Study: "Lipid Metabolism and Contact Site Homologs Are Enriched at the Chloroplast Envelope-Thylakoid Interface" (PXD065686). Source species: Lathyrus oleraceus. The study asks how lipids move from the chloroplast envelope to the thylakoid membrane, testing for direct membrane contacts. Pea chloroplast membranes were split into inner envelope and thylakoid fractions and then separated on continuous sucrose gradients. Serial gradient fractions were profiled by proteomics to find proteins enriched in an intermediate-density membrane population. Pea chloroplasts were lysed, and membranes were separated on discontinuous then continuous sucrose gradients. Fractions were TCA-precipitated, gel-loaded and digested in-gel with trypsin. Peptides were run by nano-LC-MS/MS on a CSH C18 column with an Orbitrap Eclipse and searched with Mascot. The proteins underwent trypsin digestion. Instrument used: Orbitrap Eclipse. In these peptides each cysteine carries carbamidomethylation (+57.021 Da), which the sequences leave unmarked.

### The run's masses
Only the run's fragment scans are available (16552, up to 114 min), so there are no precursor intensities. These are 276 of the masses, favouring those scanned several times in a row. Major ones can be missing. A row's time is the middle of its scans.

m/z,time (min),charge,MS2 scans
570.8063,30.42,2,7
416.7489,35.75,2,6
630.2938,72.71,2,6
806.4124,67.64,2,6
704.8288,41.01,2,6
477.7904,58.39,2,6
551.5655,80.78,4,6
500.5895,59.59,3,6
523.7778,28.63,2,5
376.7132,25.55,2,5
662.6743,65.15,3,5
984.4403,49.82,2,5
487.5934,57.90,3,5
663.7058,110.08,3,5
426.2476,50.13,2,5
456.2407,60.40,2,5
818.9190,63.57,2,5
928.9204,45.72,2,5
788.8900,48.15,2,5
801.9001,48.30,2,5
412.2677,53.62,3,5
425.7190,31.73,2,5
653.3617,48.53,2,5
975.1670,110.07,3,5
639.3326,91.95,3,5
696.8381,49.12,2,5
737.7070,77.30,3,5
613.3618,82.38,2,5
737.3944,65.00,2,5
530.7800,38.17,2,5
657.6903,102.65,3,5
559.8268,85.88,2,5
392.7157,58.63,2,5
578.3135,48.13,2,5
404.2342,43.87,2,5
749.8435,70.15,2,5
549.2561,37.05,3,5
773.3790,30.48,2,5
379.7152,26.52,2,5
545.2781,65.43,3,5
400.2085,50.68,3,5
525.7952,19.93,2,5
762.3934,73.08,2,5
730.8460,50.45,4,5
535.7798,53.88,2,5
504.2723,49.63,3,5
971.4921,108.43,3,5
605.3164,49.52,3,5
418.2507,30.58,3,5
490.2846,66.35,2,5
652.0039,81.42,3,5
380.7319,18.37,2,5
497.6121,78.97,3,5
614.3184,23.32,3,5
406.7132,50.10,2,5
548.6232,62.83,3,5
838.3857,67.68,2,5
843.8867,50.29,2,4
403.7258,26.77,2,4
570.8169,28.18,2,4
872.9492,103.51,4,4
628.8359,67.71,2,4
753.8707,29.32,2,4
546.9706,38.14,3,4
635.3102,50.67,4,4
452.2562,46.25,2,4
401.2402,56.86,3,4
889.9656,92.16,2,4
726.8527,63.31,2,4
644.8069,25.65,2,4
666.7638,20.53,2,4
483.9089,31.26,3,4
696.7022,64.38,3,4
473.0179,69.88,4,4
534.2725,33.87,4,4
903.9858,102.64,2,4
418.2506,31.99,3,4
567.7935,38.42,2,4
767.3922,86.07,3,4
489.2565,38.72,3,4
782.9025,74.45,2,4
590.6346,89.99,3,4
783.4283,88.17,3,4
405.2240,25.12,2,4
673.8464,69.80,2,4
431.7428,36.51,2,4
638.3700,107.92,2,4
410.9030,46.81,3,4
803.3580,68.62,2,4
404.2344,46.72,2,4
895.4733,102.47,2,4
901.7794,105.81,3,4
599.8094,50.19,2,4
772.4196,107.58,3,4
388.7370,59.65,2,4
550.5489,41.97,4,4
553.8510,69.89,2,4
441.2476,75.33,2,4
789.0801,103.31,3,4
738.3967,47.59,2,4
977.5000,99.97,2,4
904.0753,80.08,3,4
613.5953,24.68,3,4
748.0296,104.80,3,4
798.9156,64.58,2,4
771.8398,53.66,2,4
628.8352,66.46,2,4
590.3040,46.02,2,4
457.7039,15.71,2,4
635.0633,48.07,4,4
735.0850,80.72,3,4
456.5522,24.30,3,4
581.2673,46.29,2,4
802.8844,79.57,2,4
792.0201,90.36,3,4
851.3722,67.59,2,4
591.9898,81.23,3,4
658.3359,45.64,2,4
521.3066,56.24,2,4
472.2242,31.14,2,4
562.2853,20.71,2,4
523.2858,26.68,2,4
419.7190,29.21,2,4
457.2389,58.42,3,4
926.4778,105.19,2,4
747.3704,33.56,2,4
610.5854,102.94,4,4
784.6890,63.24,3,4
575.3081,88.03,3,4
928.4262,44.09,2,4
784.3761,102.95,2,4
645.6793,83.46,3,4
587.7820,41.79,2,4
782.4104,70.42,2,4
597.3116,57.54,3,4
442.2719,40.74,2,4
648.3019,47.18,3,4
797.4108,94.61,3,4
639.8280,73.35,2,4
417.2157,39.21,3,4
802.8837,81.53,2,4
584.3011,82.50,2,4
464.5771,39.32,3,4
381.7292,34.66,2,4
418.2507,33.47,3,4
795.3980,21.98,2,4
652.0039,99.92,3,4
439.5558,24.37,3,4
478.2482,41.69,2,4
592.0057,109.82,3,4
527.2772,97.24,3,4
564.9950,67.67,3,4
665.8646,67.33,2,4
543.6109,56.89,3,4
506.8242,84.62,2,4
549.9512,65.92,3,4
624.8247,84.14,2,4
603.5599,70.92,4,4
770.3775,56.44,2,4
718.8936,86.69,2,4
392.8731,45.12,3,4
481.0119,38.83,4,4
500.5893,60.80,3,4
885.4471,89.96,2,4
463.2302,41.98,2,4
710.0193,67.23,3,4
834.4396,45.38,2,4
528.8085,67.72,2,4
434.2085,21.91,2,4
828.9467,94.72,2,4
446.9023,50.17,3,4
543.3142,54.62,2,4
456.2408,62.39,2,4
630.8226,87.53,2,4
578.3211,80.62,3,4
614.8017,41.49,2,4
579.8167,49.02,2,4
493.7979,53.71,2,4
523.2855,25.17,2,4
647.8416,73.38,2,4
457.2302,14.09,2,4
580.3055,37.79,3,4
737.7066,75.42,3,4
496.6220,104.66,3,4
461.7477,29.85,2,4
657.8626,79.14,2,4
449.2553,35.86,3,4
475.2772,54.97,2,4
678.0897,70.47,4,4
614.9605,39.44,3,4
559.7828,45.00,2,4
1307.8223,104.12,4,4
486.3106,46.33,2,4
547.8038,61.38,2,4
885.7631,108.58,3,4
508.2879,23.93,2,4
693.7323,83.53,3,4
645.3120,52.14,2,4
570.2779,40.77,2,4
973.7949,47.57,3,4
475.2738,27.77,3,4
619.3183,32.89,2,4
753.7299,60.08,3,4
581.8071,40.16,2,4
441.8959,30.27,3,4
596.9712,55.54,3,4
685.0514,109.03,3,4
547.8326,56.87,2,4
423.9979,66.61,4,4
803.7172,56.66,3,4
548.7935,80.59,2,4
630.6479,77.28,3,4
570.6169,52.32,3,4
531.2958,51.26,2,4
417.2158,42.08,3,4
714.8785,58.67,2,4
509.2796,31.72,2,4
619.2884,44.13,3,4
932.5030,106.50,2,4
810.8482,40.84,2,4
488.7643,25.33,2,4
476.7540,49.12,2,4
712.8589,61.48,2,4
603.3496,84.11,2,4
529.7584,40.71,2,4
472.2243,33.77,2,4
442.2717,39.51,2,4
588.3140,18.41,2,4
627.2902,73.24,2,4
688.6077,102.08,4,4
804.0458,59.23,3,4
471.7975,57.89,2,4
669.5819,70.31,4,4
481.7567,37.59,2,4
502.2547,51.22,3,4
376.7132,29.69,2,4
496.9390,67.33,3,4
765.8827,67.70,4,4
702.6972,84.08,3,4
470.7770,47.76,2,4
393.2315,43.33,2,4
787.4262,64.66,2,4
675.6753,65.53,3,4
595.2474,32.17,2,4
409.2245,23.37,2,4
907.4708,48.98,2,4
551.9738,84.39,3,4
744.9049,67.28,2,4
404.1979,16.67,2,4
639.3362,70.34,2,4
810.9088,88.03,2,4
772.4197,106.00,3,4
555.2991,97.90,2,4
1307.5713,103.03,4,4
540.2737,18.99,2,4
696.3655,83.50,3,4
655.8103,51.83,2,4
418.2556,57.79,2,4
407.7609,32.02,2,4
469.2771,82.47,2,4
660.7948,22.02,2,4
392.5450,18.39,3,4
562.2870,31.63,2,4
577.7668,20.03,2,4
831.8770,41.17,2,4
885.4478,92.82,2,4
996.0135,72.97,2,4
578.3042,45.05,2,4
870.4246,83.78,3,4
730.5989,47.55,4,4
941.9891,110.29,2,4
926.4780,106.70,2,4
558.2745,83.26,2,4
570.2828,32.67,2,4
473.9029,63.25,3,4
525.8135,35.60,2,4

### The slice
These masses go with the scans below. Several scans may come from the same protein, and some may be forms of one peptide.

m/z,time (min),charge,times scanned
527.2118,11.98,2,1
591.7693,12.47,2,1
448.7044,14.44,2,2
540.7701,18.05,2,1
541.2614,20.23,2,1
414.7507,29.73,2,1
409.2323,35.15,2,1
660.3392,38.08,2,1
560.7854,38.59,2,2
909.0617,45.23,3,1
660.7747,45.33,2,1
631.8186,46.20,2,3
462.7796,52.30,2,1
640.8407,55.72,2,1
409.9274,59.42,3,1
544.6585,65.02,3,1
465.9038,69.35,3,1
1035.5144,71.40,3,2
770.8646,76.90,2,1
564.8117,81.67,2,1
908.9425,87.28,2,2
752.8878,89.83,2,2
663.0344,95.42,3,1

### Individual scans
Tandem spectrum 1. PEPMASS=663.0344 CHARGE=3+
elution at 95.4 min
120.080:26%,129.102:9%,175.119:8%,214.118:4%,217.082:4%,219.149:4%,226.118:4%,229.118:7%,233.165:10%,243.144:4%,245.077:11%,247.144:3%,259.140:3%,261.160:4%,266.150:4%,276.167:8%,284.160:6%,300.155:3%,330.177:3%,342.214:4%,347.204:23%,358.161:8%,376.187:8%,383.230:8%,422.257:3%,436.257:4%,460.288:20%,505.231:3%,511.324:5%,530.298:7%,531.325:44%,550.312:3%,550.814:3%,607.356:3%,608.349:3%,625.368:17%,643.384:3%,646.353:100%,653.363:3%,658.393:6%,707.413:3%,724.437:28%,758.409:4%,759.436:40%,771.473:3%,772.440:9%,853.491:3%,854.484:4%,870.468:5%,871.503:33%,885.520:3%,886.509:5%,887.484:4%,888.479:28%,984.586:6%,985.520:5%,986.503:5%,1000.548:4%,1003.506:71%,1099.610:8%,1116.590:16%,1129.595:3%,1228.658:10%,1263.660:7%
ID: VNKPSVVFIDEIDALATR (very strong)
From: Inactive ATP-dependent zinc metalloprotease FTSHI 1 (KIW84_070709, A0A9D4VH19)
Matched peaks: {"y1+": 175.12, "y2+": 276.17, "y3+": 347.20, "y4+": 460.29, "y5+": 531.33, "y6+": 646.35, "y7+": 759.44, "y8+": 888.48, "y9+": 1003.51, "y10+": 1116.59, "y11+": 1263.66, "y16++": 887.48, "b2+": 214.12, "b3+": 342.21, "b6+": 625.37, "b7+": 724.44, "b8+": 871.50, "b8++": 436.26, "b9+": 984.59, "b10+": 1099.61, "b10++": 550.31, "b11+": 1228.66, "y2-NH3+": 259.14, "y3-NH3+": 330.18, "y8-H2O+": 870.47, "b6-H2O+": 607.36, "b7-NH3+": 707.41, "b8-H2O+": 853.49, "b8-NH3+": 854.48, "internal DE-CO": 217.08, "internal VF-CO": 219.15, "internal ID": 229.12, "internal FI-CO": 233.17, "internal NK": 243.14, "internal DE": 245.08, "internal VF": 247.14, "internal FI": 261.16, "internal PSV-H2O": 266.15, "internal PSV": 284.16, "internal IDA": 300.16, "internal IDE": 358.16, "internal FID": 376.19, "internal PSVV": 383.23, "internal FIDE": 505.23, "internal PSVVF": 530.30, "internal PSVVFI": 643.38, "imm F": 120.08, "b10++ M+1": 550.81}

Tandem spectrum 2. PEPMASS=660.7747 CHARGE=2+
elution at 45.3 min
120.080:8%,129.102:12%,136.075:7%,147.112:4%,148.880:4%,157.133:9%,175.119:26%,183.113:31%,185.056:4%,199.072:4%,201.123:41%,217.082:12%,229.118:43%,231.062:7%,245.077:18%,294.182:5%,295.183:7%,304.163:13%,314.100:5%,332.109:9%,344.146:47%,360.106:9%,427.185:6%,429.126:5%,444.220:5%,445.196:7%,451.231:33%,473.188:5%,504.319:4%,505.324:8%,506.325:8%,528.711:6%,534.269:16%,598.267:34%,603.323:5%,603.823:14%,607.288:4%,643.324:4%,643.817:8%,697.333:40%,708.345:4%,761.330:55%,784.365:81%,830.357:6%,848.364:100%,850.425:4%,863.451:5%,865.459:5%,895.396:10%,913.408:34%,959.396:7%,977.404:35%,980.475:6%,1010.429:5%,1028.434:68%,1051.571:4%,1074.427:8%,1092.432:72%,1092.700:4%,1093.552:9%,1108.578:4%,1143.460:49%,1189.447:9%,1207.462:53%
ID: LDDESYM(ox)FER (very strong)
From: Inactive ATP-dependent zinc metalloprotease FTSHI 1 (KIW84_070709, A0A9D4VH19)
Matched peaks: {"y1+": 175.12, "y2+": 304.16, "y3+": 451.23, "y4+": 598.27, "y5+": 761.33, "y6+": 848.36, "y7+": 977.40, "y8+": 1092.43, "y9+": 1207.46, "b2+": 229.12, "b3+": 344.15, "b4+": 473.19, "y4-CH4SO+": 534.27, "y5-CH4SO+": 697.33, "y6-CH4SO+": 784.37, "y6-H2O+": 830.36, "y7-CH4SO+": 913.41, "y7-H2O+": 959.40, "y8-CH4SO+": 1028.43, "y8-H2O+": 1074.43, "y9-CH4SO+": 1143.46, "y9-H2O+": 1189.45, "a2+": 201.12, "a4+": 445.20, "internal ES-H2O": 199.07, "internal ES": 217.08, "internal DD": 231.06, "internal DE": 245.08, "internal DES-H2O": 314.10, "internal DES": 332.11, "internal DDE": 360.11, "imm F": 120.08, "imm Y": 136.08}

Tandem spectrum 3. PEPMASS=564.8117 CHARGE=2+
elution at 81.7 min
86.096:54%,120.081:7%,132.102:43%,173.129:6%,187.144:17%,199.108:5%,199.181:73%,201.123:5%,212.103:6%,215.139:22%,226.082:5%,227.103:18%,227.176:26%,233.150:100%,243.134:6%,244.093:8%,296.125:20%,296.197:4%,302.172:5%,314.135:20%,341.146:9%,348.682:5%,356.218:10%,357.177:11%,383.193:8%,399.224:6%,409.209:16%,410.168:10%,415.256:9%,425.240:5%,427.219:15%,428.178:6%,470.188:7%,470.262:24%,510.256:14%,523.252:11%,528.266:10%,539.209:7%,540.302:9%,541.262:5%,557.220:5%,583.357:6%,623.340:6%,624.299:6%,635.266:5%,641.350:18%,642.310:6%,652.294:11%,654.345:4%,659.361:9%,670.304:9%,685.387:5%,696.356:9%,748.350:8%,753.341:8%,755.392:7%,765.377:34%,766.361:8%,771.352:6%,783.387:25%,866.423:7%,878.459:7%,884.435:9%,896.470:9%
ID: IIENPESLTL (very strong)
From: Dihydrolipoamide acetyltransferase component of pyruvate dehydrogenase complex (KIW84_066128, A0A9D4WGX6)
Matched peaks: {"y1+": 132.10, "y2+": 233.15, "y6+": 659.36, "b2+": 227.18, "b3+": 356.22, "b4+": 470.26, "b6+": 696.36, "b7+": 783.39, "b8+": 896.47, "y2-H2O+": 215.14, "y4-H2O+": 415.26, "y6-H2O+": 641.35, "y7-H2O+": 755.39, "y8-H2O+": 884.44, "b7-H2O+": 765.38, "b7-NH3+": 766.36, "b8-H2O+": 878.46, "a2+": 199.18, "internal SL-CO": 173.13, "internal PE-CO": 199.11, "internal SL": 201.12, "internal NP": 212.10, "internal EN-H2O": 226.08, "internal PE": 227.10, "internal IE": 243.13, "internal EN": 244.09, "internal PES-H2O": 296.13, "internal SLT": 302.17, "internal PES": 314.14, "internal ENP": 341.15, "internal IEN": 357.18, "internal PESL": 427.22, "internal NPES": 428.18, "internal ENPE": 470.19, "internal PESLT": 528.27, "imm L/I": 86.10}

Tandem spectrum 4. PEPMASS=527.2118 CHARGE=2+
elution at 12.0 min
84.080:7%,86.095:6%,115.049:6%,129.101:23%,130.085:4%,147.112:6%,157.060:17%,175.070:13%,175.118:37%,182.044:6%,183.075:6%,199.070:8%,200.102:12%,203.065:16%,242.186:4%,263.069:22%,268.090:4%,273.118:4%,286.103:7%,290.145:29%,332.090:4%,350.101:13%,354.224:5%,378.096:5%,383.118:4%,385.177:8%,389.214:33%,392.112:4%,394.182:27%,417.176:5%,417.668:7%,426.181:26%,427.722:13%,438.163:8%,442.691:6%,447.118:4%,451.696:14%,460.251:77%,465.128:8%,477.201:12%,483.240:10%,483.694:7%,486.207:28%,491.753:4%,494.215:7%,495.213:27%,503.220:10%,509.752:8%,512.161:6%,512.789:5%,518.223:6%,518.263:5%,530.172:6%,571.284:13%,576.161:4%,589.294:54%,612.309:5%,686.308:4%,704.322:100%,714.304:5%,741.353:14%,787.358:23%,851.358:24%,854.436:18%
ID: SDM(ox)DEAVDR (very strong)
From: Inactive ATP-dependent zinc metalloprotease FTSHI 1 (KIW84_070709, A0A9D4VH19)
Matched peaks: {"y1+": 175.12, "y2+": 290.15, "y3+": 389.21, "y4+": 460.25, "y5+": 589.29, "y6+": 704.32, "y7+": 851.36, "y7++": 426.18, "y8++": 483.69, "b2+": 203.07, "b3+": 350.10, "b4+": 465.13, "y2-NH3+": 273.12, "y5-H2O+": 571.28, "y6-H2O+": 686.31, "y7-CH4SO+": 787.36, "y7-CH4SO++": 394.18, "y7-H2O++": 417.18, "y7-NH3++": 417.67, "y8-CH4SO++": 451.70, "b3-CH4SO+": 286.10, "b3-H2O+": 332.09, "b4-H2O+": 447.12, "b5-CH4SO+": 530.17, "b5-H2O+": 576.16, "a2+": 175.07, "p-CH4SO++": 495.21, "internal DM(ox)": 263.07, "internal DM(ox)D": 378.10, "internal M(ox)DE": 392.11}

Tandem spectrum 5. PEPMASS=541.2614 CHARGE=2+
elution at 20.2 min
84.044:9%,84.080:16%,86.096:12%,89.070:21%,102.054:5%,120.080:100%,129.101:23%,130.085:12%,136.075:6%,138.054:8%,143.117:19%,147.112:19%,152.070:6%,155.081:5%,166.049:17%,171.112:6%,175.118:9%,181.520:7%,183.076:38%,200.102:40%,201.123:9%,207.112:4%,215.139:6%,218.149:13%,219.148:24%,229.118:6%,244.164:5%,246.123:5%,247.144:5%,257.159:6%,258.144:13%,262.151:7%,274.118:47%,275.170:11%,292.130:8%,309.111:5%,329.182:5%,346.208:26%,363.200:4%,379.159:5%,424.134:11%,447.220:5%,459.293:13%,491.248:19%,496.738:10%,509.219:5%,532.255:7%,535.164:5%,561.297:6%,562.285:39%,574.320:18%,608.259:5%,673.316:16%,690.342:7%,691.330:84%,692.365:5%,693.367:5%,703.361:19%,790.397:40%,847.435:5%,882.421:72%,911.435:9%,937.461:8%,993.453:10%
ID: GSFVEAGSQ(deam)AK (moderate)
From: Uncharacterized protein (KIW84_020287, A0A9D4Y4L1), if the peptide is right
Matched peaks: {"y1+": 147.11, "y2+": 218.15, "y5+": 491.25, "y5++": 246.12, "y6+": 562.29, "y7+": 691.33, "y8+": 790.40, "y9+": 937.46, "b3+": 292.13, "y1-H2O+": 129.10, "y1-NH3+": 130.09, "y2-NH3+": 201.12, "y3-H2O+": 329.18, "y7-H2O+": 673.32, "b3-H2O+": 274.12, "p-H2O++": 532.26, "internal FV-CO": 219.15, "internal VE": 229.12, "internal FV": 247.14, "imm E-H2O": 84.04, "imm K-NH3": 84.08, "imm E": 102.05, "imm F": 120.08}

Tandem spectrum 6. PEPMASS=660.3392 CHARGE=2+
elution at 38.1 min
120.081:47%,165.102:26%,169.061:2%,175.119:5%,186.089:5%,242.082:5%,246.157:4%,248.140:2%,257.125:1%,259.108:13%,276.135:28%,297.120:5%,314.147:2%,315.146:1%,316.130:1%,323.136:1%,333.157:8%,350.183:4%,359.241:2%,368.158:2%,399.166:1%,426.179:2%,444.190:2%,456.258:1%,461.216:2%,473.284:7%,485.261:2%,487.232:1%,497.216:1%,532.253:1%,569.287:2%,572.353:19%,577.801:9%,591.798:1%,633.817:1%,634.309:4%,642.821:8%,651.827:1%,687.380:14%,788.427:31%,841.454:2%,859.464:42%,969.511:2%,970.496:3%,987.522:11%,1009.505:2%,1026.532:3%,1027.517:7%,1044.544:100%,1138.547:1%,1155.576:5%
ID: FQGQATDVNLAR (very strong)
From: ATP-dependent Clp protease proteolytic subunit (KIW84_042322, A0A9D4XE19)
Matched peaks: {"y1+": 175.12, "y2+": 246.16, "y3+": 359.24, "y4+": 473.28, "y5+": 572.35, "y6+": 687.38, "y7+": 788.43, "y8+": 859.46, "y9+": 987.52, "y10+": 1044.54, "b2+": 276.14, "b3+": 333.16, "b4+": 461.22, "b5+": 532.25, "y4-NH3+": 456.26, "y8-H2O+": 841.45, "y9-H2O+": 969.51, "y9-NH3+": 970.50, "y9-H2O++": 485.26, "y10-H2O+": 1026.53, "y10-NH3+": 1027.52, "y11-NH3+": 1155.58, "y11-H2O++": 577.80, "b2-NH3+": 259.11, "b3-H2O+": 315.15, "b3-NH3+": 316.13, "b4-NH3+": 444.19, "a2+": 248.14, "p-NH3++": 651.83, "internal QG": 186.09, "internal GQA": 257.13, "internal QGQ": 314.15, "imm F": 120.08}

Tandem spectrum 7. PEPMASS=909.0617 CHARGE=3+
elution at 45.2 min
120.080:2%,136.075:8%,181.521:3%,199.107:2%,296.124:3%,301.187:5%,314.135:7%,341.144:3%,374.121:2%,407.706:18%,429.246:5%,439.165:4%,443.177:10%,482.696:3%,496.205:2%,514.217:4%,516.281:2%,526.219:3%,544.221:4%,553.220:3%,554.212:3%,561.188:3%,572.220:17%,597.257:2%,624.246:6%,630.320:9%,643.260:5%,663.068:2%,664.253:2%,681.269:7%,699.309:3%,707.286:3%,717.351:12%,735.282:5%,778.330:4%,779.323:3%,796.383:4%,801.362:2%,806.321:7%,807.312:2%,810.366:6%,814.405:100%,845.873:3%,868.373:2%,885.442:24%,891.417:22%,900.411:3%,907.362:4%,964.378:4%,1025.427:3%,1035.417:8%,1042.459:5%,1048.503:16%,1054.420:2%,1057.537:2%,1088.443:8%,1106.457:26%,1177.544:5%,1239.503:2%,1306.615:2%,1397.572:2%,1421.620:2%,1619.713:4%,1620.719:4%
ID: M(ox)YQGGAGPEGAAPTDEEYAPSGGSGAGPK (very strong)
From: Mediator of RNA polymerase II transcription subunit 37c (KIW84_031828, A0A9D4XTA7)
Matched peaks: {"y3+": 301.19, "y5+": 429.25, "y6+": 516.28, "y8+": 630.32, "y9+": 717.35, "y10+": 814.41, "y10++": 407.71, "y11+": 885.44, "y12+": 1048.50, "y13+": 1177.54, "y15+": 1421.62, "y17+": 1619.71, "y17++": 810.37, "y18++": 845.87, "b3+": 439.17, "b6+": 624.25, "b7+": 681.27, "b9+": 907.36, "b10+": 964.38, "b11+": 1035.42, "b12+": 1106.46, "y10-H2O+": 796.38, "y17-H2O++": 801.36, "y23-H2O++": 1042.46, "b12-H2O+": 1088.44, "internal PT": 199.11, "internal PTD-H2O": 296.12, "internal PTD": 314.14, "internal GPEG": 341.14, "internal DEE": 374.12, "internal PTDE": 443.18, "internal PTDEE": 572.22, "internal PTDEEY": 735.28, "imm Y": 136.08, "y17+ M+1": 1620.72}

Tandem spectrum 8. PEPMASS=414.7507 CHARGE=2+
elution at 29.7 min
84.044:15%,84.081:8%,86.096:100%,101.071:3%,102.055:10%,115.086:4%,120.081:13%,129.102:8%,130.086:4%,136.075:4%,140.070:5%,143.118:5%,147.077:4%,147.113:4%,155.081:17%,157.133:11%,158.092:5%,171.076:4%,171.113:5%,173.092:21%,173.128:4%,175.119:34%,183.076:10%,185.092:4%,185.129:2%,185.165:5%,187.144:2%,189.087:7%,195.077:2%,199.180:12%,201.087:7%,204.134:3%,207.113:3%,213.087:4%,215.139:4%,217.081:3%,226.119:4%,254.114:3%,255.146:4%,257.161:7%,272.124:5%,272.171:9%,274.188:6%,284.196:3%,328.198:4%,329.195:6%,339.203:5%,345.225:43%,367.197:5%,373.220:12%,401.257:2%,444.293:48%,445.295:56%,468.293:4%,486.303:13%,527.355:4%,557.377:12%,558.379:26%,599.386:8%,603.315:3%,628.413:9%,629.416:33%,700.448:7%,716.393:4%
ID: EAALVAVR (very strong)
From: Inactive ATP-dependent zinc metalloprotease FTSHI 1 (KIW84_070709, A0A9D4VH19)
Matched peaks: {"y1+": 175.12, "y2+": 274.19, "y3+": 345.23, "y4+": 444.29, "y5+": 557.38, "y6+": 628.41, "b2+": 201.09, "b3+": 272.12, "y1-NH3+": 158.09, "y2-NH3+": 257.16, "y3-NH3+": 328.20, "b2-H2O+": 183.08, "b3-H2O+": 254.11, "b4-H2O+": 367.20, "a1+": 102.06, "a2+": 173.09, "internal VA-CO": 143.12, "internal AL-CO": 157.13, "internal VA": 171.11, "internal AL": 185.13, "internal ALV": 284.20, "imm E-H2O": 84.04, "imm L/I": 86.10}

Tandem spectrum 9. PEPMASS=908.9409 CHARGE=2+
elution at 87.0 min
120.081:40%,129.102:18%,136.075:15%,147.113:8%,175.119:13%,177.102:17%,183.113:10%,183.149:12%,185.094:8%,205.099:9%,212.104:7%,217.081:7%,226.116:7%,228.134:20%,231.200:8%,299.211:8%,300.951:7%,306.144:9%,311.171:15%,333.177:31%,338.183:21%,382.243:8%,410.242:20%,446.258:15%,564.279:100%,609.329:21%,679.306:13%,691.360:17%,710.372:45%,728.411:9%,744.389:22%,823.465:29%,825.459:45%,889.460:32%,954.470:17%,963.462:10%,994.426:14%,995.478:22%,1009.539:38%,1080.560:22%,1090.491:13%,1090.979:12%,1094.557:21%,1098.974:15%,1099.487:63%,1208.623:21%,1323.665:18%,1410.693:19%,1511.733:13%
ID: GFTTSDQAWITYIGEK (very strong)
From: Variant 3 (KIW84_023422, A0A9D5BB75)
Matched peaks: {"y1+": 147.11, "y3+": 333.18, "y4+": 446.26, "y5+": 609.33, "y6+": 710.37, "y7+": 823.47, "y8+": 1009.54, "y9+": 1080.56, "y10+": 1208.62, "y11+": 1323.67, "y12+": 1410.69, "y13+": 1511.73, "b2+": 205.10, "b3+": 306.14, "b9+": 994.43, "y1-H2O+": 129.10, "b10-NH3+": 1090.49, "a2+": 177.10, "imm F": 120.08, "imm Y": 136.08}
Likely also present: AGVVSLPLSENDDDDEIKFDPEYR [z=3] - y1+ 175.12, b3+ 228.13, y2+ 338.18, y4+ 564.28, y5+ 679.31, y7+ 954.47

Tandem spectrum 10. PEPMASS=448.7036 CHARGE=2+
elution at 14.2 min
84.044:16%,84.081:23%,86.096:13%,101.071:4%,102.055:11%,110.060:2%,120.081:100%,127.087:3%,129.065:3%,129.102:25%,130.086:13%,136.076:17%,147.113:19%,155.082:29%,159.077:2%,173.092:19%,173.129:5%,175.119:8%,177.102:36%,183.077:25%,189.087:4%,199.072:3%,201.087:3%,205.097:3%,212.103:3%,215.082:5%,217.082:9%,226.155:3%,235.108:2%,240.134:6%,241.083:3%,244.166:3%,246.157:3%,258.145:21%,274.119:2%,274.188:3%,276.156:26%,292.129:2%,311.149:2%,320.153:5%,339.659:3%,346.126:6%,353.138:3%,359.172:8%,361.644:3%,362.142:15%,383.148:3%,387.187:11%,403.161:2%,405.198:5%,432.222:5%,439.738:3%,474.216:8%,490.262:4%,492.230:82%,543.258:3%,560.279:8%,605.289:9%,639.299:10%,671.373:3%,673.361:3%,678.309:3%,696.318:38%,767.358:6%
ID: EAGFSEEK (very strong)
From: Ketol-acid reductoisomerase, chloroplastic (PGAAIR, O82043)
Matched peaks: {"y1+": 147.11, "y2+": 276.16, "y3+": 405.20, "y4+": 492.23, "y5+": 639.30, "y5++": 320.15, "y6+": 696.32, "y7+": 767.36, "b2+": 201.09, "y1-H2O+": 129.10, "y1-NH3+": 130.09, "y2-H2O+": 258.15, "y3-H2O+": 387.19, "y4-H2O+": 474.22, "y5-H2O++": 311.15, "y6-H2O+": 678.31, "y6-H2O++": 339.66, "b2-H2O+": 183.08, "a1+": 102.06, "a2+": 173.09, "internal AG-CO": 101.07, "internal AG": 129.07, "internal GF-CO": 177.10, "internal SE-CO": 189.09, "internal SE-H2O": 199.07, "internal GF": 205.10, "internal SE": 217.08, "internal FS": 235.11, "internal GFS-H2O": 274.12, "internal GFS": 292.13, "internal SEE": 346.13, "imm E-H2O": 84.04, "imm K-NH3": 84.08, "imm F": 120.08}

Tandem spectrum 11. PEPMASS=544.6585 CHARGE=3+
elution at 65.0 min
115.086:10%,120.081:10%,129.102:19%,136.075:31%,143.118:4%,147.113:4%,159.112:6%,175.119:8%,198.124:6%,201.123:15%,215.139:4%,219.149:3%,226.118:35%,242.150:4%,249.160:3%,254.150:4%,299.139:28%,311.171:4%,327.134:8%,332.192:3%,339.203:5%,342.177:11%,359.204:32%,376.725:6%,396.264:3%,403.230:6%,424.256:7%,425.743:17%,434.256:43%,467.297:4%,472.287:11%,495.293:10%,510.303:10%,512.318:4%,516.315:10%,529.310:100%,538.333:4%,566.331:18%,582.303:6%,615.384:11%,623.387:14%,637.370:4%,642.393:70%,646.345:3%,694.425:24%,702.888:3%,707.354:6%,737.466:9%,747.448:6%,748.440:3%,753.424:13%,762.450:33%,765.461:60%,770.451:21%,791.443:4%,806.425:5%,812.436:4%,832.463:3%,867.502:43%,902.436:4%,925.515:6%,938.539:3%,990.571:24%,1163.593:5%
ID: KAPGVGLAAPQIGIPSR (very strong)
From: Peptide deformylase (KIW84_077053, A0A9D4VZQ5)
Matched peaks: {"y1+": 175.12, "y3+": 359.20, "y4+": 472.29, "y5+": 529.31, "y6+": 642.39, "y7+": 770.45, "y8+": 867.50, "y8++": 434.26, "y9+": 938.54, "b6+": 510.30, "b7+": 623.39, "b8+": 694.43, "b9+": 765.46, "b11+": 990.57, "y3-NH3+": 342.18, "y7-NH3+": 753.42, "y7-H2O++": 376.73, "y8-NH3++": 425.74, "b8-NH3++": 339.20, "b9-H2O+": 747.45, "b9-NH3+": 748.44, "a9+": 737.47, "internal PQ-CO": 198.12, "internal PQ": 226.12, "internal QI": 242.15, "internal PGV": 254.15, "internal PGVG": 311.17, "internal PGVGL": 424.26, "internal PGVGLA": 495.29}

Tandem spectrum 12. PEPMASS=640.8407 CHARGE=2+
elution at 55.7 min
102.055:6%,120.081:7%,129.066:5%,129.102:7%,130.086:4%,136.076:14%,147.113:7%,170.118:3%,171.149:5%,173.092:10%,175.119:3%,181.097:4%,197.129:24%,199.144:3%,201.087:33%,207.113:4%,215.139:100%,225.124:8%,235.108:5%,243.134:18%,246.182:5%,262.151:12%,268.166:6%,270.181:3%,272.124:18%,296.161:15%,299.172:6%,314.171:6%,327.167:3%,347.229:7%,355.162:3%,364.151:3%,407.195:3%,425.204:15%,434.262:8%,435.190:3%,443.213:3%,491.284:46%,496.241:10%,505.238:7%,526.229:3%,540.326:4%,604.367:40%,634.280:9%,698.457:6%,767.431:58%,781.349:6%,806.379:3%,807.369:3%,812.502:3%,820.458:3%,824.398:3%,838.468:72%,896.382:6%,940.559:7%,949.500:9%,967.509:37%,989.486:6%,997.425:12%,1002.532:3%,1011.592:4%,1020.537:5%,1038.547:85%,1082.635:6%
ID: EIAEAYLGSTVK (very strong)
From: a variant or close relative of Mediator of RNA polymerase II transcription subunit 37c (KIW84_031828, A0A9D4XTA7)
Matched peaks: {"y1+": 147.11, "y2+": 246.18, "y3+": 347.23, "y4+": 434.26, "y5+": 491.28, "y6+": 604.37, "y7+": 767.43, "y8+": 838.47, "y9+": 967.51, "y10+": 1038.55, "b2+": 243.13, "b3+": 314.17, "b4+": 443.21, "y1-H2O+": 129.10, "y1-NH3+": 130.09, "y8-H2O+": 820.46, "y9-H2O+": 949.50, "y10-H2O+": 1020.54, "b2-H2O+": 225.12, "b3-H2O+": 296.16, "b4-H2O+": 425.20, "b5-H2O+": 496.24, "a1+": 102.06, "a2+": 215.14, "internal AE-CO": 173.09, "internal AE": 201.09, "internal AY-CO": 207.11, "internal AY": 235.11, "internal AEA": 272.12, "internal EAY": 364.15, "internal AEAY": 435.19, "imm Y": 136.08}

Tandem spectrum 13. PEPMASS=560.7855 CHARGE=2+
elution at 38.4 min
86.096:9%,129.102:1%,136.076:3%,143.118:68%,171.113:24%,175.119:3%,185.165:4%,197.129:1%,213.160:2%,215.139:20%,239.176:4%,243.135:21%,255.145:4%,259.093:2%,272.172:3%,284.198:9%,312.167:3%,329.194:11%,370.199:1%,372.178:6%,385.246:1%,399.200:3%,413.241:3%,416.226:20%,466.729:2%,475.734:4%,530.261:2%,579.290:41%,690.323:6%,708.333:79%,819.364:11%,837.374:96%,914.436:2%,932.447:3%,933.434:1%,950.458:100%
ID: AVLEEYSGPR (very strong)
From: Inactive ATP-dependent zinc metalloprotease FTSHI 1 (KIW84_070709, A0A9D4VH19)
Matched peaks: {"y1+": 175.12, "y2+": 272.17, "y3+": 329.19, "y4+": 416.23, "y5+": 579.29, "y6+": 708.33, "y7+": 837.37, "y8+": 950.46, "y8++": 475.73, "b2+": 171.11, "b3+": 284.20, "b4+": 413.24, "y2-NH3+": 255.15, "y3-NH3+": 312.17, "y4-NH3+": 399.20, "y6-H2O+": 690.32, "y7-H2O+": 819.36, "y8-H2O+": 932.45, "y8-NH3+": 933.43, "y8-H2O++": 466.73, "a2+": 143.12, "a4+": 385.25, "internal VL-CO": 185.17, "internal VL": 213.16, "internal LE-CO": 215.14, "internal LE": 243.14, "internal EE": 259.09, "internal LEE": 372.18, "imm L/I": 86.10, "imm Y": 136.08}

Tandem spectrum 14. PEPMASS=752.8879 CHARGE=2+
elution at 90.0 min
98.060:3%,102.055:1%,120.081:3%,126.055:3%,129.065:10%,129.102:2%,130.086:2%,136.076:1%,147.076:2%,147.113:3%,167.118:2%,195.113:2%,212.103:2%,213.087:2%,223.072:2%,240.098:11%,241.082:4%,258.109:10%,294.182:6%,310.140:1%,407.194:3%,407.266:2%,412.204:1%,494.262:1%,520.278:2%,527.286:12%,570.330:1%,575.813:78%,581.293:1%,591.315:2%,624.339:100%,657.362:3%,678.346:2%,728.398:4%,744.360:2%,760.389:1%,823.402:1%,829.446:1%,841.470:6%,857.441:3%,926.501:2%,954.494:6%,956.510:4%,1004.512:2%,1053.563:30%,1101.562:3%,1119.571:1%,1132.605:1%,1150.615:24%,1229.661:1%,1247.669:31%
ID: EQPPPDLASYLFK (very strong)
From: ATP-dependent Clp protease proteolytic subunit (KIW84_042322, A0A9D4XE19)
Matched peaks: {"y1+": 147.11, "y2+": 294.18, "y3+": 407.27, "y4+": 570.33, "y5+": 657.36, "y6+": 728.40, "y8+": 956.51, "y9+": 1053.56, "y9++": 527.29, "y10+": 1150.62, "y10++": 575.81, "y11+": 1247.67, "y11++": 624.34, "b2+": 258.11, "y1-H2O+": 129.10, "y1-NH3+": 130.09, "y10-H2O+": 1132.61, "y11-H2O+": 1229.66, "b2-H2O+": 240.10, "b2-NH3+": 241.08, "a1+": 102.06, "internal PP-CO": 167.12, "internal PP": 195.11, "internal PD": 213.09, "internal PPD": 310.14, "internal PPPD": 407.19, "internal PPDLA": 494.26, "internal PPPDL": 520.28, "internal PPDLAS": 581.29, "internal PPPDLA": 591.32, "imm F": 120.08, "imm Y": 136.08}

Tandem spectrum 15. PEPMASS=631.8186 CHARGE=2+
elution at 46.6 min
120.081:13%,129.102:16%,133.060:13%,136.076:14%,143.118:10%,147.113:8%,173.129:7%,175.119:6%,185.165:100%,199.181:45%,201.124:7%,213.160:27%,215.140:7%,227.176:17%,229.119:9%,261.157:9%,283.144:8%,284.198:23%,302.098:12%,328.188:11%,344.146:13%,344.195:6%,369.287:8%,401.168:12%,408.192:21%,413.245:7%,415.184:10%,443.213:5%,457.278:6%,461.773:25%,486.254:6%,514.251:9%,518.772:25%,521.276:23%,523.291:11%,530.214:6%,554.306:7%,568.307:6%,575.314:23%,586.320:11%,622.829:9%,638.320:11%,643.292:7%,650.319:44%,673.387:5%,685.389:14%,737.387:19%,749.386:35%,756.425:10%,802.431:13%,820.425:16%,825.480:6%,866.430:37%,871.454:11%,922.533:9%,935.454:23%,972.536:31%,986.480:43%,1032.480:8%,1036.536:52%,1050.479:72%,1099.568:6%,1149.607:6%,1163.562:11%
ID: VLDDAVELM(ox)NK (very strong)
From: Uncharacterized protein (KIW84_031567, A0A9D5AVE4)
Matched peaks: {"y1+": 147.11, "y2+": 261.16, "y3+": 408.19, "y4+": 521.28, "y5+": 650.32, "y6+": 749.39, "y7+": 820.43, "y8+": 935.45, "y9+": 1050.48, "y10+": 1163.56, "b2+": 213.16, "b3+": 328.19, "b4+": 443.21, "b5+": 514.25, "y1-H2O+": 129.10, "y3-CH4SO+": 344.20, "y4-CH4SO+": 457.28, "y5-CH4SO+": 586.32, "y6-CH4SO+": 685.39, "y7-CH4SO+": 756.43, "y8-CH4SO+": 871.45, "y9-CH4SO+": 986.48, "y10-CH4SO+": 1099.57, "a2+": 185.17, "a5+": 486.25, "internal DDA": 302.10, "internal LDD": 344.15, "internal DDAV": 401.17, "internal LDDA": 415.18}
Likely also present: ILGIEVDTM(ox)KK [z=2] - b2+ 227.18, b3+ 284.20, y4+ 523.29, y5+ 638.32, y6+ 737.39, y7+ 866.43, y9+ 1036.54

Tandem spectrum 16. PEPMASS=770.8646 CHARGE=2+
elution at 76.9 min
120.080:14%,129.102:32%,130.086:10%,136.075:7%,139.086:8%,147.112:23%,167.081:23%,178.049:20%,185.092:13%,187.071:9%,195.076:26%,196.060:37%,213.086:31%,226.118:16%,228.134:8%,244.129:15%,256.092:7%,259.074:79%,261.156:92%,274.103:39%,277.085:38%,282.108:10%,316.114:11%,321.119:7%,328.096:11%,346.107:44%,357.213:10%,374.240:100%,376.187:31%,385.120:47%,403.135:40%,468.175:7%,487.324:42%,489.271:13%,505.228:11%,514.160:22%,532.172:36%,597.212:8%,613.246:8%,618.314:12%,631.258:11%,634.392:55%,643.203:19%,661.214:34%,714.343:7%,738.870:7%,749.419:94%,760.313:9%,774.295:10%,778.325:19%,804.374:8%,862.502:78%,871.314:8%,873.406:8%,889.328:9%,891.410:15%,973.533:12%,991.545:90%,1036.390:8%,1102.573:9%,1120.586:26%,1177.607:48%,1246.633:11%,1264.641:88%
ID: EM(ox)SGEEIDFILNK (very strong)
From: Inactive ATP-dependent zinc metalloprotease FTSHI 1 (KIW84_070709, A0A9D4VH19)
Matched peaks: {"y1+": 147.11, "y2+": 261.16, "y3+": 374.24, "y4+": 487.32, "y5+": 634.39, "y6+": 749.42, "y7+": 862.50, "y8+": 991.55, "y9+": 1120.59, "y10+": 1177.61, "y11+": 1264.64, "b2+": 277.09, "y1-H2O+": 129.10, "y1-NH3+": 130.09, "y2-NH3+": 244.13, "y3-NH3+": 357.21, "y8-H2O+": 973.53, "y9-H2O+": 1102.57, "y11-H2O+": 1246.63, "b2-CH4SO+": 213.09, "b2-H2O+": 259.07, "b3-H2O+": 346.11, "b5-H2O+": 532.17, "b6-H2O+": 661.21, "b7-H2O+": 774.30, "b8-H2O+": 889.33, "b9-H2O+": 1036.39, "internal GE": 187.07, "internal LN": 228.13, "internal SGE-H2O": 256.09, "internal SGE": 274.10, "internal GEE": 316.11, "internal IDF": 376.19, "internal IDFI": 489.27, "internal EIDF": 505.23, "imm F": 120.08}

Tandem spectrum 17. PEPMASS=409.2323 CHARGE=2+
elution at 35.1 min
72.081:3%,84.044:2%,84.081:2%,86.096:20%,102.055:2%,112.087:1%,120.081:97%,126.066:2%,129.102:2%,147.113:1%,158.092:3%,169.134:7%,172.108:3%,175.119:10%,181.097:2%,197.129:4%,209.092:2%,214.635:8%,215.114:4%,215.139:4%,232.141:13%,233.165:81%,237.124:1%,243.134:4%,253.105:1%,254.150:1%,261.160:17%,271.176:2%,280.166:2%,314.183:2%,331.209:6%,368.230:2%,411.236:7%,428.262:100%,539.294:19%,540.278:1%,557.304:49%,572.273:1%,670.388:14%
ID: FLEPVGR (very strong)
From: Uncharacterized protein (KIW84_031567, A0A9D5AVE4)
Matched peaks: {"y1+": 175.12, "y2+": 232.14, "y3+": 331.21, "y4+": 428.26, "y4++": 214.64, "y5+": 557.30, "y6+": 670.39, "b2+": 261.16, "y1-NH3+": 158.09, "y2-NH3+": 215.11, "y3-NH3+": 314.18, "y4-NH3+": 411.24, "y5-H2O+": 539.29, "y5-NH3+": 540.28, "a2+": 233.17, "internal PV-CO": 169.13, "internal PV": 197.13, "internal LE-CO": 215.14, "internal LE": 243.13, "internal PVG": 254.15, "imm V": 72.08, "imm E-H2O": 84.04, "imm L/I": 86.10, "imm E": 102.06, "imm R-NH3": 112.09, "imm F": 120.08}

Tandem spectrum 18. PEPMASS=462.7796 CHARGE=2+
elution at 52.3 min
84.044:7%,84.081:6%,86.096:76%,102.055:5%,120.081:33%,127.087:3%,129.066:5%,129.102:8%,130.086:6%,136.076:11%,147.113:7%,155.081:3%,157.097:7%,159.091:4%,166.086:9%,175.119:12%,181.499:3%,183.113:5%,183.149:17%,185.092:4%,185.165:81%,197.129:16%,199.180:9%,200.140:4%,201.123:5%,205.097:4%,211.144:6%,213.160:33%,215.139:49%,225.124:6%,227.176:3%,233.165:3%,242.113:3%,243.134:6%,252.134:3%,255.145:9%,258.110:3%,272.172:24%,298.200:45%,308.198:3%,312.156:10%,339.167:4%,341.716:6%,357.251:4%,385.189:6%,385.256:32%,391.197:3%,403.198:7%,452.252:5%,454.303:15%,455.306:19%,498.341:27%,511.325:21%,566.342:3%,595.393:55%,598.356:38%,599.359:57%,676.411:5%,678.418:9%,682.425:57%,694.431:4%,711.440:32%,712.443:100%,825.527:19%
ID: EISPILPR (very strong)
From: Uncharacterized protein (KIW84_023078, A0A9D4YEP0)
Matched peaks: {"y1+": 175.12, "y2+": 272.17, "y3+": 385.26, "y4+": 498.34, "y5+": 595.39, "y5++": 298.20, "y6+": 682.43, "y6++": 341.72, "b2+": 243.13, "y2-NH3+": 255.15, "b2-H2O+": 225.12, "b3-H2O+": 312.16, "a1+": 102.06, "a2+": 215.14, "imm E-H2O": 84.04, "imm L/I": 86.10}

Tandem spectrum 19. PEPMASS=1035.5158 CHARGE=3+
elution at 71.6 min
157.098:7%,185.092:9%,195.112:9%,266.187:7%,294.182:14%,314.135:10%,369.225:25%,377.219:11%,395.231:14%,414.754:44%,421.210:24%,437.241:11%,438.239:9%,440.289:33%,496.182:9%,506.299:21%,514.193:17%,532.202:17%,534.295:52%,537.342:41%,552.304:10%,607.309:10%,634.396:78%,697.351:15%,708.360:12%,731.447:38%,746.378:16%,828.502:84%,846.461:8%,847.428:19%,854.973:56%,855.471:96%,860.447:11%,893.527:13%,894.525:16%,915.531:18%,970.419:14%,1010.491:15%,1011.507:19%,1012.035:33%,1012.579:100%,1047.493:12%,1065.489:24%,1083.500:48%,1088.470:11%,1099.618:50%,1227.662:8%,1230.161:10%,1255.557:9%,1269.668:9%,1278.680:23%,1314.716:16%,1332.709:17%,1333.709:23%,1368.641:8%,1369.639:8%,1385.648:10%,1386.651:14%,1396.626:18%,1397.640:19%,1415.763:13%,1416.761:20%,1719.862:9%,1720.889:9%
ID: SGSGSSSPPPEIPDTPPVTSQSPSPPPPPPVK (strong)
From: Dihydrolipoamide acetyltransferase component of pyruvate dehydrogenase complex (KIW84_066128, A0A9D4WGX6)
Matched peaks: {"y4+": 440.29, "y5+": 537.34, "y6+": 634.40, "y7+": 731.45, "y8+": 828.50, "y8++": 414.75, "y9+": 915.53, "y10+": 1012.58, "y11+": 1099.62, "y13+": 1314.72, "y14+": 1415.76, "y17++": 854.97, "b11+": 970.42, "b12+": 1083.50, "b15+": 1396.63, "y17-NH3++": 846.46, "y25-NH3++": 1269.67, "b7-H2O+": 532.20, "b12-H2O+": 1065.49, "a15+": 1368.64, "internal SP-CO": 157.10, "internal SP": 185.09, "internal PP": 195.11, "internal PPV": 294.18, "internal PDT": 314.14, "internal TPPV": 395.23, "internal PPPE": 421.21, "internal PPEI": 437.24, "internal PPPEI": 534.30, "internal PDTPPV": 607.31, "y17++ M+1": 855.47, "a15+ M+1": 1369.64, "b15+ M+1": 1397.64, "y14+ M+1": 1416.76}

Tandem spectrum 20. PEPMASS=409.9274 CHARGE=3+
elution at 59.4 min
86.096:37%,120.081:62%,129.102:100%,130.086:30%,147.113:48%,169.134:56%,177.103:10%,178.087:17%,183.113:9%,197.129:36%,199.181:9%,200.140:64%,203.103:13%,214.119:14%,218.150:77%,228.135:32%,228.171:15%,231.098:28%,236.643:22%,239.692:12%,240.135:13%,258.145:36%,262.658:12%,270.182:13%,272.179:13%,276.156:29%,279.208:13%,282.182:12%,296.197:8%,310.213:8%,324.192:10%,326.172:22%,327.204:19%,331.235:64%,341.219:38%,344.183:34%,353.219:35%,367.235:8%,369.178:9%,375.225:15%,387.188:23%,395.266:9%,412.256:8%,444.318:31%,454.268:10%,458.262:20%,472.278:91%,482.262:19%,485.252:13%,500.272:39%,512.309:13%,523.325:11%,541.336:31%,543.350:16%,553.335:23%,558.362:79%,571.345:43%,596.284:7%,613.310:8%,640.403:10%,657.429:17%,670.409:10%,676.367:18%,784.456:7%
ID: VKTELVNLLAK (very strong)
From: ATP-dependent Clp protease proteolytic subunit (KIW84_042322, A0A9D4XE19)
Matched peaks: {"y1+": 147.11, "y2+": 218.15, "y3+": 331.24, "y4+": 444.32, "y5+": 558.36, "y6+": 657.43, "b2+": 228.17, "b4+": 458.26, "b5+": 571.35, "b6+": 670.41, "b7+": 784.46, "b10++": 541.34, "y1-H2O+": 129.10, "y1-NH3+": 130.09, "y2-H2O+": 200.14, "y6-NH3+": 640.40, "b5-H2O+": 553.34, "a5+": 543.35, "internal TEL-H2O": 326.17, "internal LVN": 327.20, "internal NLL": 341.22, "internal TEL": 344.18, "internal NLLA": 412.26, "internal KTEL": 472.28, "imm L/I": 86.10}

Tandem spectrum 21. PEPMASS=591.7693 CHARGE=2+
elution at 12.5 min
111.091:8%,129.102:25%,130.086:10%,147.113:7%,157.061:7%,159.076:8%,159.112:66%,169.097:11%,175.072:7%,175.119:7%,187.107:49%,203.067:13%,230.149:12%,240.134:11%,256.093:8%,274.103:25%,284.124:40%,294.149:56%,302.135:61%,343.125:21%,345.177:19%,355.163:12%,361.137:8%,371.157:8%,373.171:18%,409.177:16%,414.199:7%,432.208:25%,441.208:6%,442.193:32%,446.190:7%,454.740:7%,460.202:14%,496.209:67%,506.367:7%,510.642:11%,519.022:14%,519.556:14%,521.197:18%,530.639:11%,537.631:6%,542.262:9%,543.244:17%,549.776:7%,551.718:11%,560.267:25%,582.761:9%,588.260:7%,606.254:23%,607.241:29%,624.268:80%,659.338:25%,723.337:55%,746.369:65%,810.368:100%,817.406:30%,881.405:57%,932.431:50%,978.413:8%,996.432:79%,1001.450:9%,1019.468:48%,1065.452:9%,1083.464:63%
ID: VSDASVQSDM(ox)K (very strong)
From: Mediator of RNA polymerase II transcription subunit 37c (KIW84_031828, A0A9D4XTA7)
Matched peaks: {"y1+": 147.11, "y2+": 294.15, "y3+": 409.18, "y4+": 496.21, "y5+": 624.27, "y6+": 723.34, "y7+": 810.37, "y8+": 881.41, "y8++": 441.21, "y9+": 996.43, "y10+": 1083.46, "b2+": 187.11, "b3+": 302.14, "b4+": 373.17, "b5+": 460.20, "y1-H2O+": 129.10, "y1-NH3+": 130.09, "y2-CH4SO+": 230.15, "y5-CH4SO+": 560.27, "y5-H2O+": 606.25, "y5-NH3+": 607.24, "y6-CH4SO+": 659.34, "y7-CH4SO+": 746.37, "y8-CH4SO+": 817.41, "y9-CH4SO+": 932.43, "y9-H2O+": 978.41, "y10-CH4SO+": 1019.47, "y10-H2O+": 1065.45, "b2-H2O+": 169.10, "b3-H2O+": 284.12, "b4-H2O+": 355.16, "b5-H2O+": 442.19, "a2+": 159.11, "a4+": 345.18, "a5+": 432.21, "p-H2O++": 582.76, "internal AS": 159.08, "internal SD-CO": 175.07, "internal SD": 203.07, "internal SDA-H2O": 256.09, "internal SDA": 274.10, "internal SDAS": 361.14}

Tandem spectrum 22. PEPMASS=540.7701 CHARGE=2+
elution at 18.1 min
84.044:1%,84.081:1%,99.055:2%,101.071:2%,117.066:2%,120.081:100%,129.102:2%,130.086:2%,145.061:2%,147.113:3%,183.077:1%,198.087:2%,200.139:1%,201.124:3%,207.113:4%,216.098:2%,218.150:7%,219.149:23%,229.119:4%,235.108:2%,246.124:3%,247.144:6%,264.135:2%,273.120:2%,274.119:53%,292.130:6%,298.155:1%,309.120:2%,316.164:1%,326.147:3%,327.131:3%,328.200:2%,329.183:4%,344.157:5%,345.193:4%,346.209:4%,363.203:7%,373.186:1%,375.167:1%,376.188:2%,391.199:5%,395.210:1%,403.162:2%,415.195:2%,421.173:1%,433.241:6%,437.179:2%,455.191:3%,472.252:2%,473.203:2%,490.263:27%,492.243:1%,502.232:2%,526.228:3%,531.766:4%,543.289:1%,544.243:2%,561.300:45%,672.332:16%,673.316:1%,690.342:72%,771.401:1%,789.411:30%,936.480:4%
ID: GSFVEAGSQAK (very strong)
From: Uncharacterized protein (KIW84_020287, A0A9D4Y4L1)
Matched peaks: {"y1+": 147.11, "y2+": 218.15, "y3+": 346.21, "y4+": 433.24, "y5+": 490.26, "y6+": 561.30, "y7+": 690.34, "y8+": 789.41, "y8++": 395.21, "y9+": 936.48, "b2+": 145.06, "b3+": 292.13, "b4+": 391.20, "y1-H2O+": 129.10, "y1-NH3+": 130.09, "y2-H2O+": 200.14, "y2-NH3+": 201.12, "y3-H2O+": 328.20, "y3-NH3+": 329.18, "y5-H2O+": 472.25, "y6-H2O+": 543.29, "y7-H2O+": 672.33, "y7-NH3+": 673.32, "y8-H2O+": 771.40, "b3-H2O+": 274.12, "b4-H2O+": 373.19, "b5-H2O+": 502.23, "a2+": 117.07, "a3+": 264.14, "a4+": 363.20, "p-H2O++": 531.77, "internal SQ-H2O": 198.09, "internal SF-CO": 207.11, "internal SQ": 216.10, "internal FV-CO": 219.15, "internal VE": 229.12, "internal SF": 235.11, "internal FV": 247.14, "internal GSQ": 273.12, "internal AGSQ": 344.16, "internal FVE": 376.19, "imm E-H2O": 84.04, "imm K-NH3": 84.08, "imm Q": 101.07, "imm F": 120.08}

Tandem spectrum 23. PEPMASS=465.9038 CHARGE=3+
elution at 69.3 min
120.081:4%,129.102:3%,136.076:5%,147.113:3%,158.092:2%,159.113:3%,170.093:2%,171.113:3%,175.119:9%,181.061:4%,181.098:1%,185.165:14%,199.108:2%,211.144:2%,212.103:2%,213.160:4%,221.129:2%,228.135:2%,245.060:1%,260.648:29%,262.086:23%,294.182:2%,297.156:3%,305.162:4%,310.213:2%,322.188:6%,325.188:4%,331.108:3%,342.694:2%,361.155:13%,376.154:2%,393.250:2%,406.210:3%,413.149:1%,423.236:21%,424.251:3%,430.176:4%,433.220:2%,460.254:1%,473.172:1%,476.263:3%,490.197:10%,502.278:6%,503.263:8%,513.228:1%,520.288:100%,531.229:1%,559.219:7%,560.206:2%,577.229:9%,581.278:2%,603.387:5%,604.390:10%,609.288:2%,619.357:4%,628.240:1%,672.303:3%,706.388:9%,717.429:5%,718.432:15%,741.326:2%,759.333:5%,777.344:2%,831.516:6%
ID: NM(ox)VESLSVPTFR (very strong)
From: Dihydrolipoamide acetyltransferase component of pyruvate dehydrogenase complex (KIW84_066128, A0A9D4WGX6)
Matched peaks: {"y1+": 175.12, "y2+": 322.19, "y3+": 423.24, "y4+": 520.29, "y4++": 260.65, "y5+": 619.36, "y6+": 706.39, "b2+": 262.09, "b3+": 361.16, "b4+": 490.20, "b5+": 577.23, "b7+": 777.34, "y1-NH3+": 158.09, "y2-NH3+": 305.16, "y3-NH3+": 406.21, "y4-H2O+": 502.28, "y4-NH3+": 503.26, "b2-NH3+": 245.06, "b3-CH4SO+": 297.16, "b4-NH3+": 473.17, "b5-CH4SO+": 513.23, "b5-H2O+": 559.22, "b5-NH3+": 560.21, "b6-H2O+": 672.30, "b7-H2O+": 759.33, "internal PT-CO": 171.11, "internal PT-H2O": 181.10, "internal PT": 199.11, "internal M(ox)VE": 376.15, "imm F": 120.08}

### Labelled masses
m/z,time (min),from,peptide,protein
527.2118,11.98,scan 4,SDM(ox)DEAVDR,Inactive ATP-dependent zinc metalloprotease FTSHI 1 (A0A9D4VH19)
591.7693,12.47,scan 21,VSDASVQSDM(ox)K,Mediator of RNA polymerase II transcription subunit 37c (A0A9D4XTA7)
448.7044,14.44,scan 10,EAGFSEEK,PGAAIR
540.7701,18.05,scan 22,GSFVEAGSQAK,Uncharacterized protein (A0A9D4Y4L1)
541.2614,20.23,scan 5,GSFVEAGSQ(deam)AK (uncertain),"Uncharacterized protein (A0A9D4Y4L1), if the peptide is right"
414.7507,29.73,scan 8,EAALVAVR,Inactive ATP-dependent zinc metalloprotease FTSHI 1 (A0A9D4VH19)
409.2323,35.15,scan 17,FLEPVGR,Uncharacterized protein (A0A9D5AVE4)
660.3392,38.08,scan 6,FQGQATDVNLAR,ATP-dependent Clp protease proteolytic subunit (A0A9D4XE19)
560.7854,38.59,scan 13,AVLEEYSGPR,Inactive ATP-dependent zinc metalloprotease FTSHI 1 (A0A9D4VH19)
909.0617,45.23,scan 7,M(ox)YQGGAGPEGAAPTDEEYAPSGGSGAGPK,Mediator of RNA polymerase II transcription subunit 37c (A0A9D4XTA7)
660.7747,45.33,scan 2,LDDESYM(ox)FER,Inactive ATP-dependent zinc metalloprotease FTSHI 1 (A0A9D4VH19)
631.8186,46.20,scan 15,VLDDAVELM(ox)NK,Uncharacterized protein (A0A9D5AVE4)
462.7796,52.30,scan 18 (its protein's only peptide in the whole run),EISPILPR,Uncharacterized protein (A0A9D4YEP0) (rests on one peptide)
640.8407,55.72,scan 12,EIAEAYLGSTVK,a variant or close relative of Mediator of RNA polymerase II transcription subunit 37c (A0A9D4XTA7)
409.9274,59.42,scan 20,VKTELVNLLAK,ATP-dependent Clp protease proteolytic subunit (A0A9D4XE19)
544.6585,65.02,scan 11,KAPGVGLAAPQIGIPSR,Peptide deformylase (A0A9D4VZQ5)
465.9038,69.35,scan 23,NM(ox)VESLSVPTFR,Dihydrolipoamide acetyltransferase component of pyruvate dehydrogenase complex (A0A9D4WGX6)
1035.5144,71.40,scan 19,SGSGSSSPPPEIPDTPPVTSQSPSPPPPPPVK,Dihydrolipoamide acetyltransferase component of pyruvate dehydrogenase complex (A0A9D4WGX6)
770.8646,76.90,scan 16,EM(ox)SGEEIDFILNK,Inactive ATP-dependent zinc metalloprotease FTSHI 1 (A0A9D4VH19)
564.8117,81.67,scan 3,IIENPESLTL,Dihydrolipoamide acetyltransferase component of pyruvate dehydrogenase complex (A0A9D4WGX6)
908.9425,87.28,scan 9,GFTTSDQAWITYIGEK,Variant 3 (A0A9D5BB75)
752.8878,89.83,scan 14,EQPPPDLASYLFK,ATP-dependent Clp protease proteolytic subunit (A0A9D4XE19)
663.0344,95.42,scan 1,VNKPSVVFIDEIDALATR,Inactive ATP-dependent zinc metalloprotease FTSHI 1 (A0A9D4VH19)

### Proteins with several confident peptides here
- Scans 1, 2, 4, 8, 13 and 16: 6 peptides of Inactive ATP-dependent zinc metalloprotease FTSHI 1 (KIW84_070709, A0A9D4VH19). These scans cover residues 217-226, 496-513, 629-636, 645-653, 718-727 and 864-876 of its 912 residues.
- Scans 3, 19 and 23: 3 peptides of Dihydrolipoamide acetyltransferase component of pyruvate dehydrogenase complex (KIW84_066128, A0A9D4WGX6). These scans cover residues 145-176, 276-287 and 473-482 of its 482 residues.
- Scans 6, 14 and 20: 3 peptides of ATP-dependent Clp protease proteolytic subunit (KIW84_042322, A0A9D4XE19). These scans cover residues 98-110, 221-232 and 238-248 of its 303 residues.
- Scans 7, 12 and 21: 3 peptides of Mediator of RNA polymerase II transcription subunit 37c (KIW84_031828, A0A9D4XTA7) or of its close relatives.
- Scans 15 and 17: 2 peptides of Uncharacterized protein (KIW84_031567, A0A9D5AVE4). These scans cover residues 95-101 and 109-119 of its 124 residues.